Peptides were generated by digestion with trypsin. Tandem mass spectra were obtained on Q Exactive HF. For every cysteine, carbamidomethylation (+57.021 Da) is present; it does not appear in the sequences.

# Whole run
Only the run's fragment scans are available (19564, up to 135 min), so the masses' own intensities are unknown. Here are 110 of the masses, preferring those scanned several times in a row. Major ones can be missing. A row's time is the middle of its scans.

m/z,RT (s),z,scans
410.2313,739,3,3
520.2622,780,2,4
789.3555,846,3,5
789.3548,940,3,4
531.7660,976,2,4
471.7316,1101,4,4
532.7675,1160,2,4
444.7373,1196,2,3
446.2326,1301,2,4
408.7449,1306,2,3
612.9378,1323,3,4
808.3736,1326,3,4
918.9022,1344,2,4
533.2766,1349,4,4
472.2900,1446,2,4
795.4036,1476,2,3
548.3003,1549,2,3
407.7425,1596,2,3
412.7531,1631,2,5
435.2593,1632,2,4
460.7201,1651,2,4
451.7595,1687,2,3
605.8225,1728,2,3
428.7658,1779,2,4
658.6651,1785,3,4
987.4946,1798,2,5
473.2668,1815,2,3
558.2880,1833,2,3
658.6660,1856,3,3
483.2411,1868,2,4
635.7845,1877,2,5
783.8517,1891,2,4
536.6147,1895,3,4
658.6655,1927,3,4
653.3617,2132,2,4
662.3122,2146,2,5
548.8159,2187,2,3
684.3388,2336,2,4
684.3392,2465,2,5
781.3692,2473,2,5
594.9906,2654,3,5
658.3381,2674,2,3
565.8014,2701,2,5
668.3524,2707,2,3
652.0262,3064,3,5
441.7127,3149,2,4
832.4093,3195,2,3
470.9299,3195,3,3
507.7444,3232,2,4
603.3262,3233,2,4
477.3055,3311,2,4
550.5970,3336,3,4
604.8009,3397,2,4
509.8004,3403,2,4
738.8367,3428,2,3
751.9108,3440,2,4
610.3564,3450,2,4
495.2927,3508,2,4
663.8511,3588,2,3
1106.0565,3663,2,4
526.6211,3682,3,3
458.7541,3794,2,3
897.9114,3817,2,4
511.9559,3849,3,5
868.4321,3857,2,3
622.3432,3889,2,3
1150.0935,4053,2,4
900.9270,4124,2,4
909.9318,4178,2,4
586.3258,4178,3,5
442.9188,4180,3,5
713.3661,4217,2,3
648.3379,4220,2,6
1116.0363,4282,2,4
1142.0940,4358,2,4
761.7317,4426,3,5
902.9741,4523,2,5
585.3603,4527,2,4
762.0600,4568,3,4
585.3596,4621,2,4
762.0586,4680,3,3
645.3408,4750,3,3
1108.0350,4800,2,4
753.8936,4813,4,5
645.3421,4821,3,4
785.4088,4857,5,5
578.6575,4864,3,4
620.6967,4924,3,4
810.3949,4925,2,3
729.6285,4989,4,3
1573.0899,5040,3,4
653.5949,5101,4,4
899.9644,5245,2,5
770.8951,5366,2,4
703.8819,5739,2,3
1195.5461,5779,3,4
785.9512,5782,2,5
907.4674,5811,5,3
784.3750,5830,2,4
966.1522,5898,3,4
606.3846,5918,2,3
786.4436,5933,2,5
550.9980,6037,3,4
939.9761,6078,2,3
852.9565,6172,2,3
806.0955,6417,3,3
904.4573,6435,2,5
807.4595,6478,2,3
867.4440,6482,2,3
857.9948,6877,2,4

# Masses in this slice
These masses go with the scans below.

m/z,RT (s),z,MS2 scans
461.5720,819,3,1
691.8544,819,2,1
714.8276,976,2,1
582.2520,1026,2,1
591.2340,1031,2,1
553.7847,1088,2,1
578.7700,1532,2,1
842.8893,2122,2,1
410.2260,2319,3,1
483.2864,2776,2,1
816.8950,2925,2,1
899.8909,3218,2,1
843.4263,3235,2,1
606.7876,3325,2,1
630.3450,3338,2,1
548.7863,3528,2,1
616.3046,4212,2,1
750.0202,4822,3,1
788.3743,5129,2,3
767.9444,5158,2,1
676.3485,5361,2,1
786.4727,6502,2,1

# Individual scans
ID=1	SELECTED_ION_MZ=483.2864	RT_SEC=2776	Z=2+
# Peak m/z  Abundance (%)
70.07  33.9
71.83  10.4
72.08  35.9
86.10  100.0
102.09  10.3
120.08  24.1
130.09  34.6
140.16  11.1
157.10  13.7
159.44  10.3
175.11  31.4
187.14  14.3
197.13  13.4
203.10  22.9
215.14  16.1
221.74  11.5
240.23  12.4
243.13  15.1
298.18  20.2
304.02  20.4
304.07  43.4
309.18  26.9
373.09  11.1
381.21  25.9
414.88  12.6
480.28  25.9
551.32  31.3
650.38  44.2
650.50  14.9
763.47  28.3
Putative peptide: TTIVAVSFK (0.99)
Marked peaks:
m/z 86.10: Imm-L/I
m/z 650.38: y6
m/z 72.08: Imm-V
m/z 130.09: y1-NH3
m/z 175.11: a2
m/z 551.32: y5
m/z 763.47: y7
m/z 480.28: y4
m/z 381.21: y3
m/z 120.08: Imm-F
m/z 203.10: b2
m/z 298.18: b3-H2O
m/z 215.14: internal TI
m/z 187.14: internal TI-CO
m/z 197.13: internal TI-H2O

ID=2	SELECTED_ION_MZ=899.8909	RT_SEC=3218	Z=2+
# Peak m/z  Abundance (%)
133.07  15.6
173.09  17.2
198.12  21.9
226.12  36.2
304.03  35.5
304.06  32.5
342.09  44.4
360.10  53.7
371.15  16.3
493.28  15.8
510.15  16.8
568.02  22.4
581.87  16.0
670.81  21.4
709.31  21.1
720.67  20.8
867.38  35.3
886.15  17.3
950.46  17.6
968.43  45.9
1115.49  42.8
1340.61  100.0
Putative peptide: EDDVPQFTSAGENFDK (0.90)
Marked peaks:
m/z 1340.61: y12
m/z 360.10: b3
m/z 968.43: y9
m/z 342.09: b3-H2O
m/z 1115.49: y10
m/z 226.12: internal PQ
m/z 867.38: y8
m/z 670.81: y12++
m/z 709.31: y6

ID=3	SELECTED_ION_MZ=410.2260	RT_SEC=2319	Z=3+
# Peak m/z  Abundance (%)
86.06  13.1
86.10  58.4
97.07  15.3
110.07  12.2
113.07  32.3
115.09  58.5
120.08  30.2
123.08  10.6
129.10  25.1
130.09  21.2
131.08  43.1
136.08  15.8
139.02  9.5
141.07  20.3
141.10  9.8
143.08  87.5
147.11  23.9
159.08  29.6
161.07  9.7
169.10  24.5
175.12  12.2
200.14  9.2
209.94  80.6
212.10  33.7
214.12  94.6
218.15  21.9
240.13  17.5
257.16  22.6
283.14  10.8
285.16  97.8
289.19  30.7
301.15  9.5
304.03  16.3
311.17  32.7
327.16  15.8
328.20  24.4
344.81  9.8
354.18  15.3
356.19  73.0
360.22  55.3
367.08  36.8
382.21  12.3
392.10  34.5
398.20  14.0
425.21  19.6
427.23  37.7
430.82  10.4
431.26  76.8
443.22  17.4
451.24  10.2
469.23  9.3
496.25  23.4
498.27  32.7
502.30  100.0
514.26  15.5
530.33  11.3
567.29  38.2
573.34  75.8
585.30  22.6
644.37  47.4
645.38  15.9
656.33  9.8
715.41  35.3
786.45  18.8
Putative peptide: no confident match

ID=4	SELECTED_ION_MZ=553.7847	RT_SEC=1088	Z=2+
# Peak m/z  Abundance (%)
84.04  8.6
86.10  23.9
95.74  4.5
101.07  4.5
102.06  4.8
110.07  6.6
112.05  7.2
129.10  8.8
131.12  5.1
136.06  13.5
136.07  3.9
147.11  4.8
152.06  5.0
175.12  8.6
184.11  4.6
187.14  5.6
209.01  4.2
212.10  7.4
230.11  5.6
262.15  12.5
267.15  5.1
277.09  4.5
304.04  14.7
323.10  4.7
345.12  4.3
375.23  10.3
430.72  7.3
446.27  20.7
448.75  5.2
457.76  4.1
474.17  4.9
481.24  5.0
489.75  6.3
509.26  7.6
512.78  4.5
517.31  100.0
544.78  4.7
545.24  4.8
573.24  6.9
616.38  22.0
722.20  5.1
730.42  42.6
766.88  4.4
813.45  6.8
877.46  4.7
Putative peptide: AGTM[Oxidation]NVAALSR (0.99)
Marked peaks:
m/z 517.31: y5
m/z 730.42: y7
m/z 86.10: Imm-L/I
m/z 616.38: y6
m/z 446.27: y4
m/z 262.15: y2
m/z 375.23: y3
m/z 175.12: y1
m/z 509.26: y10-H2O++
m/z 212.10: b3-H2O
m/z 430.72: y8-NH3++
m/z 573.24: b6-NH3
m/z 813.45: y8-CH4SO
m/z 489.75: y9++
m/z 230.11: b3
m/z 481.24: y9-NH3++
m/z 474.17: b5-NH3
m/z 544.78: parent-H2O++
m/z 877.46: y8
m/z 101.07: a2
m/z 457.76: y9-CH4SO++

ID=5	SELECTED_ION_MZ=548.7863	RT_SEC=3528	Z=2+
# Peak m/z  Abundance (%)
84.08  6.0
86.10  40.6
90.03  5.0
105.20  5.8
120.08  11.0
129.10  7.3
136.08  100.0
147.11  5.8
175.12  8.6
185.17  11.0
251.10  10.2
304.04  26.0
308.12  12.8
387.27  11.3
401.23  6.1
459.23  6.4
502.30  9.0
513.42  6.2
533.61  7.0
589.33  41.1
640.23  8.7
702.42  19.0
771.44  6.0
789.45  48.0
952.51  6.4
Putative peptide: SGYSLSDLVR (0.99)
Marked peaks:
m/z 136.08: Imm-Y
m/z 789.45: y7
m/z 589.33: y5
m/z 86.10: Imm-L/I
m/z 702.42: y6
m/z 308.12: b3
m/z 387.27: y3
m/z 251.10: internal YS
m/z 502.30: y4
m/z 175.12: y1
m/z 952.51: y8
m/z 771.44: y7-H2O

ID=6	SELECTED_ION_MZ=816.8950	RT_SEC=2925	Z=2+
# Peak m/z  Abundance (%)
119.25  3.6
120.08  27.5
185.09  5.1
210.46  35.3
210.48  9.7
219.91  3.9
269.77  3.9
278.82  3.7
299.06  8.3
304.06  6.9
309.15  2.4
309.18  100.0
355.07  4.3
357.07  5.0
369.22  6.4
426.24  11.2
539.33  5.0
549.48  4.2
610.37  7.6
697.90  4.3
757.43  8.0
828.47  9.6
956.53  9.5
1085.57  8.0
Putative peptide: TESTEEQAFALGPPR (0.99)
Marked peaks:
m/z 120.08: Imm-F
m/z 426.24: y4
m/z 828.47: y8
m/z 956.53: y9
m/z 757.43: y7
m/z 1085.57: y10
m/z 610.37: y6
m/z 369.22: y3
m/z 539.33: y5

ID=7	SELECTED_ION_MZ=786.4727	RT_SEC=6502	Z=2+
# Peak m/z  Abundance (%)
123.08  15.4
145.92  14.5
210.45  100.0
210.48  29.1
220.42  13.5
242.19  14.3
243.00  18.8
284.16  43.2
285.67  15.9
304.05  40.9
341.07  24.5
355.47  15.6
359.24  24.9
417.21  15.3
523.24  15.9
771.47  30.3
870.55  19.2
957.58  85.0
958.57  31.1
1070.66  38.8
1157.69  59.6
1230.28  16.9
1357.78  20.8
Putative peptide: ITSLSISVLLADAIR (0.99)
Marked peaks:
m/z 957.58: y9
m/z 1157.69: y11
m/z 284.16: b3-H2O
m/z 1070.66: y10
m/z 771.47: y7
m/z 359.24: y3
m/z 1357.78: y13
m/z 870.55: y8

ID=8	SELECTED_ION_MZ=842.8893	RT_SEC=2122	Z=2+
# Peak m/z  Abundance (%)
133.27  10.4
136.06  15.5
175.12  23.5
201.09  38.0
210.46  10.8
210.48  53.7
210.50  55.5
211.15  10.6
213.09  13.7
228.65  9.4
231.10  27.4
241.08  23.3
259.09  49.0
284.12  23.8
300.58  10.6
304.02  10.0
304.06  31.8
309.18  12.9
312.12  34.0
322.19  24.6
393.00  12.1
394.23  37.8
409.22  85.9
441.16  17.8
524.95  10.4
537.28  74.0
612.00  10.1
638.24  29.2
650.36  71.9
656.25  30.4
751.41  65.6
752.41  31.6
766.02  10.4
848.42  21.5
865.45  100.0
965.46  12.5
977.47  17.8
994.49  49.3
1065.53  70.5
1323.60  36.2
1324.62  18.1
Putative peptide: unassigned

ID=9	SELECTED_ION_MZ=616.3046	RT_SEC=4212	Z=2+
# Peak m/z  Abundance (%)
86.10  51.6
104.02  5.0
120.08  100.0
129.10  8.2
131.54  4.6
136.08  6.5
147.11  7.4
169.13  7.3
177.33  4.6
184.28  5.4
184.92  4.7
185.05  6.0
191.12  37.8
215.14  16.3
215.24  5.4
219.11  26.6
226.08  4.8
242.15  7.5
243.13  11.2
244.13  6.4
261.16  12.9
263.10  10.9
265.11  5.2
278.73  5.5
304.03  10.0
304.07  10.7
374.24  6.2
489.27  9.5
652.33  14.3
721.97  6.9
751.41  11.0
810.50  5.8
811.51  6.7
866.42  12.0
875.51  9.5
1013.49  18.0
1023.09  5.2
Putative peptide: FAFDVYDINK (0.99)
Marked peaks:
m/z 120.08: Imm-F
m/z 86.10: Imm-L/I
m/z 191.12: a2
m/z 219.11: b2
m/z 1013.49: y8
m/z 652.33: y5
m/z 261.16: y2
m/z 866.42: y7
m/z 751.41: y6
m/z 263.10: internal FD
m/z 489.27: y4
m/z 129.10: y1-H2O
m/z 147.11: y1
m/z 136.08: Imm-Y
m/z 244.13: y2-NH3
m/z 374.24: y3

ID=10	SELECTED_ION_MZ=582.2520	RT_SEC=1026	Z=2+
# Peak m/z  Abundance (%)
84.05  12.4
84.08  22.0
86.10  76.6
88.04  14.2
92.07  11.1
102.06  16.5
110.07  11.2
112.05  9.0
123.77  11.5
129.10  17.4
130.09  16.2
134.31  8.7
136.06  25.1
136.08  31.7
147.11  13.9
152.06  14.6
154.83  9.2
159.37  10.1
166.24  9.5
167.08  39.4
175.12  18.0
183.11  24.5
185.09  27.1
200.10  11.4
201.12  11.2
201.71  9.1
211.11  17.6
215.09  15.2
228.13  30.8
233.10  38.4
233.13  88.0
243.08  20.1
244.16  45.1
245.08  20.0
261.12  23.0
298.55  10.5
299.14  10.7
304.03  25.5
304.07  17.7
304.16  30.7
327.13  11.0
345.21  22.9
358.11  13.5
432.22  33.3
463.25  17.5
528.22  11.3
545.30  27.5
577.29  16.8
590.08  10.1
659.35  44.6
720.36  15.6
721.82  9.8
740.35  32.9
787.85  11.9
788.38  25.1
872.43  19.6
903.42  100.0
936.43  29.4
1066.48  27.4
Putative peptide: EMDENLQER (0.99)
Marked peaks:
m/z 903.42: y7
m/z 86.10: Imm-L/I
m/z 659.35: y5
m/z 233.10: a2
m/z 432.22: y3
m/z 304.16: y2
m/z 545.30: y4
m/z 788.38: y6
m/z 243.08: b2-H2O
m/z 175.12: y1
m/z 102.06: a1
m/z 88.04: Imm-D
m/z 358.11: b3-H2O
m/z 84.05: Imm-E-H2O

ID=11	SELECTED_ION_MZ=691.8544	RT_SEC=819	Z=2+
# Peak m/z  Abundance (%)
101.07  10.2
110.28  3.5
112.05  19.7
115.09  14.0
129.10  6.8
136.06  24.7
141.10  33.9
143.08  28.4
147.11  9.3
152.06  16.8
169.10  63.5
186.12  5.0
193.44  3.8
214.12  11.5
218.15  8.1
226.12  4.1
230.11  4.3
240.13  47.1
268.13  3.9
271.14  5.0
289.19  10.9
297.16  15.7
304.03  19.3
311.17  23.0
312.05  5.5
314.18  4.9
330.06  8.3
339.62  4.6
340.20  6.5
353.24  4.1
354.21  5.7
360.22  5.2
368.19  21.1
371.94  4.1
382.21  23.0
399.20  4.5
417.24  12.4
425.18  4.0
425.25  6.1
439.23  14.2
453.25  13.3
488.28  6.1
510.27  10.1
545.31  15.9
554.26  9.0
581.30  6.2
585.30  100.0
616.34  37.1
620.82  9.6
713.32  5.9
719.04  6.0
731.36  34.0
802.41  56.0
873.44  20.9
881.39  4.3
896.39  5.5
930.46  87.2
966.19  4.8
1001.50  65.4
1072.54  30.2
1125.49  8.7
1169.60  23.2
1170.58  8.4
Putative peptide: AAAPAAGAADAGAGAAAK (0.99)
Marked peaks:
m/z 585.30: y15++
m/z 930.46: y12
m/z 1001.50: y13
m/z 169.10: internal AP
m/z 802.41: y10
m/z 240.13: internal AAP
m/z 616.34: y8
m/z 731.36: y9
m/z 141.10: internal AP-CO
m/z 1072.54: y14
m/z 143.08: b2
m/z 1169.60: y15
m/z 382.21: b5
m/z 311.17: b4
m/z 368.19: internal PAAGA
m/z 873.44: y11
m/z 545.31: y7
m/z 297.16: internal PAAG
m/z 439.23: internal PAAGAA
m/z 115.09: a2
m/z 453.25: b6
m/z 417.24: y5
m/z 214.12: b3
m/z 289.19: y3
m/z 510.27: b7
m/z 620.82: y16++
m/z 147.11: y1
m/z 218.15: y2
m/z 129.10: y1-H2O
m/z 581.30: b8
m/z 488.28: y6
m/z 425.25: a6
m/z 354.21: a5
m/z 360.22: y4
m/z 271.14: internal AAGA
m/z 186.12: a3

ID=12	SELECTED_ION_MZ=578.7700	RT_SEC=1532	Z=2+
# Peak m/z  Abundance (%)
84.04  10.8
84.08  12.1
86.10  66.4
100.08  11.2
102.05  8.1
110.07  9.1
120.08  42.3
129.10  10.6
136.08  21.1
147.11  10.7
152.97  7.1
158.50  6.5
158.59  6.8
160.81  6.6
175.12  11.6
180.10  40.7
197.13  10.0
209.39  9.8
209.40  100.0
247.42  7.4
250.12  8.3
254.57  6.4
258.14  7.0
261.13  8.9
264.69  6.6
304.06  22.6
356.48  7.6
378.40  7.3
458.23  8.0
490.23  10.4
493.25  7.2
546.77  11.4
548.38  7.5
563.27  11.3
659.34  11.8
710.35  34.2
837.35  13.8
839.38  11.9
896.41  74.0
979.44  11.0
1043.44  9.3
Putative peptide: IM[Oxidation]GEFSDSVR (0.99)
Marked peaks:
m/z 896.41: y8
m/z 86.10: Imm-L/I
m/z 120.08: Imm-F
m/z 710.35: y6
m/z 839.38: y7
m/z 175.12: y1
m/z 546.77: parent-CH4SO++
m/z 563.27: y5
m/z 84.04: Imm-E-H2O
m/z 197.13: b2-CH4SO
m/z 1043.44: y9
m/z 261.13: b2
m/z 102.05: Imm-E
m/z 458.23: y4-H2O

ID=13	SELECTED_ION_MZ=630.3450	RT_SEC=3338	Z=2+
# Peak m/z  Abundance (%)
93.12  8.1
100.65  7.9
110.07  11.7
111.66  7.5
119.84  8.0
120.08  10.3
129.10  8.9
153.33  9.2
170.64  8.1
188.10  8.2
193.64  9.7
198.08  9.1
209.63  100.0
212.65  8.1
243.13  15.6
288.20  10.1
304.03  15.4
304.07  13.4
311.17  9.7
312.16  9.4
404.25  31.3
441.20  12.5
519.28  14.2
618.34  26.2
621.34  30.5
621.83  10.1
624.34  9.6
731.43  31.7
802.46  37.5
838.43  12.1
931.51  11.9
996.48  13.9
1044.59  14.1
Putative peptide: QSLEALVDTGVK (0.99)
Marked peaks:
m/z 802.46: y8
m/z 731.43: y7
m/z 404.25: y4
m/z 621.34: parent-H2O++
m/z 618.34: y6
m/z 243.13: internal LE
m/z 519.28: y5
m/z 1044.59: y10
m/z 996.48: b10-H2O
m/z 441.20: b4-NH3
m/z 838.43: b8-H2O
m/z 931.51: y9
m/z 621.83: parent-NH3++
m/z 311.17: b3-H2O
m/z 624.34: b6-H2O
m/z 312.16: b3-NH3
m/z 198.08: b2-H2O
m/z 129.10: y1-H2O
m/z 188.10: a2

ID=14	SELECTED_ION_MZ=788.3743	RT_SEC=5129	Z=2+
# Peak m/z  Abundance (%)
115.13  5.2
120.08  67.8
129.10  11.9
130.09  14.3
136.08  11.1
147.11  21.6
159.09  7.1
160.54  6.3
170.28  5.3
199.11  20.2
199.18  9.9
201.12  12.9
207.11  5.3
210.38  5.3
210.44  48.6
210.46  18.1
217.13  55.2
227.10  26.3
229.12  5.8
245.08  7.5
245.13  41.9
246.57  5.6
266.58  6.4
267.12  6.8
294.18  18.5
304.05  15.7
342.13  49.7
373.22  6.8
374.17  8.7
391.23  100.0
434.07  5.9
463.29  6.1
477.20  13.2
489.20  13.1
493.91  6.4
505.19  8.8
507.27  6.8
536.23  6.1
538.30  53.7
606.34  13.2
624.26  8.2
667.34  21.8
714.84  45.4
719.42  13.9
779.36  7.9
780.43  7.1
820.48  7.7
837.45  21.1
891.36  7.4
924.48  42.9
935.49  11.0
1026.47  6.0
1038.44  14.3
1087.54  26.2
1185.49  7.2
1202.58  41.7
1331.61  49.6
Putative peptide: FPEDYSGIEFPFK (0.99)
Marked peaks:
m/z 391.23: y3
m/z 120.08: Imm-F
m/z 217.13: a2
m/z 538.30: y4
m/z 342.13: internal PED
m/z 1331.61: y11
m/z 714.84: y12++
m/z 924.48: y8
m/z 245.13: b2
m/z 1202.58: y10
m/z 227.10: internal PE
m/z 1087.54: y9
m/z 667.34: y5
m/z 147.11: y1
m/z 837.45: y7
m/z 199.11: internal PE-CO
m/z 294.18: y2
m/z 130.09: y1-NH3
m/z 1038.44: b9
m/z 489.20: b4
m/z 129.10: y1-H2O
m/z 136.08: Imm-Y
m/z 505.19: internal PEDY
m/z 374.17: b3
m/z 779.36: parent-H2O++
m/z 245.08: internal ED
m/z 1185.49: b10
m/z 780.43: y6

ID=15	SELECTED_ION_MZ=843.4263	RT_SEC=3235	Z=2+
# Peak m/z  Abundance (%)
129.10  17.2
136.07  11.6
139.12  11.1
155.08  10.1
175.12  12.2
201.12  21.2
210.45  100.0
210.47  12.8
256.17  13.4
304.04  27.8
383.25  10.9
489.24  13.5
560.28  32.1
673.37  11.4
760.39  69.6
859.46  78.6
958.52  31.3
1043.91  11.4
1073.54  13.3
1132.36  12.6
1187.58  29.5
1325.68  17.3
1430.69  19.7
Putative peptide: GVVNENDVVSIAAEGGR (0.99)
Marked peaks:
m/z 859.46: y9
m/z 760.39: y8
m/z 560.28: y6
m/z 201.12: internal SI
m/z 1430.69: y14
m/z 129.10: a2
m/z 489.24: y5
m/z 256.17: b3
m/z 175.12: y1
m/z 673.37: y7

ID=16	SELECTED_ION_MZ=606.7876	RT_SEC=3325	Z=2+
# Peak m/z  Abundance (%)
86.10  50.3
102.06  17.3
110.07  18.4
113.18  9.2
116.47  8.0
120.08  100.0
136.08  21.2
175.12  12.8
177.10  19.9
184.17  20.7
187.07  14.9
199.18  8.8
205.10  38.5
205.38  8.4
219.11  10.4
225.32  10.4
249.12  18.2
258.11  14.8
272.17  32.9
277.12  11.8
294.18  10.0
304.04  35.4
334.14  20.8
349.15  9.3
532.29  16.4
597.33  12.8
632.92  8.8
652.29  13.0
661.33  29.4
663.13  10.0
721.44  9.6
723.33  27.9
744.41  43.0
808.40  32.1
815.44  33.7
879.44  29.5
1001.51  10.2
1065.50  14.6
Putative peptide: FGEAFEM[Oxidation]IPR (0.99)
Marked peaks:
m/z 120.08: Imm-F
m/z 86.10: Imm-L/I
m/z 205.10: b2
m/z 815.44: y7-CH4SO
m/z 272.17: y2
m/z 808.40: y6
m/z 879.44: y7
m/z 661.33: y5
m/z 334.14: b3
m/z 177.10: a2
m/z 249.12: internal FE-CO
m/z 102.06: Imm-E
m/z 532.29: y4
m/z 187.07: internal GE
m/z 258.11: internal GEA
m/z 1065.50: y9
m/z 175.12: y1
m/z 597.33: y5-CH4SO
m/z 277.12: internal FE
m/z 219.11: internal AF

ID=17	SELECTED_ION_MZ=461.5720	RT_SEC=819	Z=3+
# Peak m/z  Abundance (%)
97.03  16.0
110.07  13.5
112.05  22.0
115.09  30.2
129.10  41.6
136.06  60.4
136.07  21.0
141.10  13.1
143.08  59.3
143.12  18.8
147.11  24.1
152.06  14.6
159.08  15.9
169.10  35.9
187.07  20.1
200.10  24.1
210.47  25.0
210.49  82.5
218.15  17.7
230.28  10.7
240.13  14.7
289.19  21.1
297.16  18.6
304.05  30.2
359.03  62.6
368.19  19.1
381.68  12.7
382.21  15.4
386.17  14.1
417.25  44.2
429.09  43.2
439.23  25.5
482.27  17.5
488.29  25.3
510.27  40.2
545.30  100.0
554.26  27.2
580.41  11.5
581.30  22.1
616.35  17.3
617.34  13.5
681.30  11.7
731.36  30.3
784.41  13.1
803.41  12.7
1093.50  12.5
Same neutral mass as scan 11, at another charge and at about the same time. Recurring here: scan 11's y1, y2, y3, y5, y6, y7, y8 and y9.
Putative peptide: AAAPAAGAADAGAGAAAK (0.99)
Marked peaks:
m/z 545.30: y7
m/z 143.08: b2
m/z 417.25: y5
m/z 129.10: y1-H2O
m/z 510.27: b7
m/z 731.36: y9
m/z 115.09: a2
m/z 439.23: internal PAAGAA
m/z 488.29: y6
m/z 200.10: internal AAG
m/z 147.11: y1
m/z 581.30: b8
m/z 289.19: y3
m/z 368.19: internal PAAGA
m/z 297.16: internal PAAG
m/z 218.15: y2
m/z 482.27: a7
m/z 616.35: y8
m/z 382.21: b5
m/z 240.13: internal AAP

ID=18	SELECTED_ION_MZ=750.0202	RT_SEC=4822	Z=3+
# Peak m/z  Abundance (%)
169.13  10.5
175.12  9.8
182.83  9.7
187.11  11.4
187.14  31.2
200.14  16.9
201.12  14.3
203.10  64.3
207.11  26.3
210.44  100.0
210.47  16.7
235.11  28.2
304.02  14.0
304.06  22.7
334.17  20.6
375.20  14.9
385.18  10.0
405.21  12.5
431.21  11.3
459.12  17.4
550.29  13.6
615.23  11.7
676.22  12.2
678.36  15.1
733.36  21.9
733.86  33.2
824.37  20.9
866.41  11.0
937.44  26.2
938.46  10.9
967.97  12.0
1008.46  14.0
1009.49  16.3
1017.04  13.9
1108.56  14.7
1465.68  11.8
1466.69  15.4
Putative peptide: unidentified

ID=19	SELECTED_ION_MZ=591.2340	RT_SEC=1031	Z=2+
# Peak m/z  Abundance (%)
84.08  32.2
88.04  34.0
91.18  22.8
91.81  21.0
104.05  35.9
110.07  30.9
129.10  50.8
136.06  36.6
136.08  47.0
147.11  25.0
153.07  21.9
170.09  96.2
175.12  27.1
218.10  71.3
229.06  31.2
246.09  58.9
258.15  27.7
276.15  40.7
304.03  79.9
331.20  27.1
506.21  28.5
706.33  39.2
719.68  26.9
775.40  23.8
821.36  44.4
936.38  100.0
Putative peptide: NMDDSIDDEK (0.99)
Marked peaks:
m/z 936.38: y8
m/z 218.10: a2
m/z 246.09: b2
m/z 129.10: y1-H2O
m/z 821.36: y7
m/z 276.15: y2
m/z 706.33: y6
m/z 104.05: Imm-M
m/z 88.04: Imm-D
m/z 84.08: Imm-K-NH3
m/z 229.06: b2-NH3
m/z 506.21: y4
m/z 258.15: y2-H2O
m/z 147.11: y1

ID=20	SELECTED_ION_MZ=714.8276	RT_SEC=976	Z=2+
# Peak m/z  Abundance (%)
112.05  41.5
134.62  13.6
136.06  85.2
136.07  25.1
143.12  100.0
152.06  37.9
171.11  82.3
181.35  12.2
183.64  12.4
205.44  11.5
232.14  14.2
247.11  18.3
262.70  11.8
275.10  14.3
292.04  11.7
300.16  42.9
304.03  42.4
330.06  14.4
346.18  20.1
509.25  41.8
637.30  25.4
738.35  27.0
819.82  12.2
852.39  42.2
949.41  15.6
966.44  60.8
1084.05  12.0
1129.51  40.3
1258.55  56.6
Putative peptide: AVEYNNTQYNGR (0.99)
Marked peaks:
m/z 143.12: a2
m/z 171.11: b2
m/z 966.44: y8
m/z 1258.55: y10
m/z 300.16: b3
m/z 852.39: y7
m/z 509.25: y4
m/z 1129.51: y9
m/z 738.35: y6
m/z 637.30: y5
m/z 136.07: Imm-Y
m/z 346.18: y3
m/z 949.41: y8-NH3
m/z 232.14: y2

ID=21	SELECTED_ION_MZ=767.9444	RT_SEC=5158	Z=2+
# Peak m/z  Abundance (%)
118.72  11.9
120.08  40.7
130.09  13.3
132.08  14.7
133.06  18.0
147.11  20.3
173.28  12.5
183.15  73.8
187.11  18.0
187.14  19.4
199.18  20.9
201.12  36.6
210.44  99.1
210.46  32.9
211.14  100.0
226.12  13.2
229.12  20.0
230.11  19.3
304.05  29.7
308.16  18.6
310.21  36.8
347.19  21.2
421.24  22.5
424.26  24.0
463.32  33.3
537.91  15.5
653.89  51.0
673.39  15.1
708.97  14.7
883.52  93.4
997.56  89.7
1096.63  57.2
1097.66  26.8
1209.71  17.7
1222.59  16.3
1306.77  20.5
Putative peptide: EVPLVNPLNLVAEK (0.99)
Marked peaks:
m/z 211.14: internal PL
m/z 883.52: y8
m/z 997.56: y9
m/z 183.15: internal PL-CO
m/z 1096.63: y10
m/z 653.89: y12++
m/z 310.21: internal VPL
m/z 201.12: a2
m/z 424.26: internal PLVN
m/z 421.24: b4-H2O
m/z 347.19: y3
m/z 1306.77: y12
m/z 147.11: y1
m/z 229.12: b2
m/z 308.16: b3-H2O
m/z 1209.71: y11
m/z 673.39: y6
m/z 130.09: y1-NH3

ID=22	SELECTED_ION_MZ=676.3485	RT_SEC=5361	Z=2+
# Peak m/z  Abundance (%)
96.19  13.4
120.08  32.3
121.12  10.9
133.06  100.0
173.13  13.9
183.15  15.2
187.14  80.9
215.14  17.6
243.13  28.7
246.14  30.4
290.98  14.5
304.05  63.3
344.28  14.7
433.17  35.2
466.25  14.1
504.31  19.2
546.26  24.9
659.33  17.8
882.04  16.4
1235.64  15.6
Putative peptide: no confident match

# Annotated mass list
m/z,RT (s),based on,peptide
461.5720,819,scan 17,AAAPAAGAADAGAGAAAK
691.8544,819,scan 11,AAAPAAGAADAGAGAAAK
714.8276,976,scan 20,AVEYNNTQYNGR
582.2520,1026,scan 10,EMDENLQER
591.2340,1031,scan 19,NMDDSIDDEK
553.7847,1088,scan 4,AGTM[Oxidation]NVAALSR
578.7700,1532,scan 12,IM[Oxidation]GEFSDSVR
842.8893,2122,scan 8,unknown
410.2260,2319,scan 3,unknown
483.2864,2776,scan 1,TTIVAVSFK
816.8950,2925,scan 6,TESTEEQAFALGPPR
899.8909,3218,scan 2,EDDVPQFTSAGENFDK
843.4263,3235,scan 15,GVVNENDVVSIAAEGGR
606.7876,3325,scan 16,FGEAFEM[Oxidation]IPR
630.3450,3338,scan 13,QSLEALVDTGVK
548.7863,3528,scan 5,SGYSLSDLVR
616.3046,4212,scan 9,FAFDVYDINK
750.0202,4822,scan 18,unknown
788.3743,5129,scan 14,FPEDYSGIEFPFK
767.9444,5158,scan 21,EVPLVNPLNLVAEK
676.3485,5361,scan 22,unknown
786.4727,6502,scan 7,ITSLSISVLLADAIR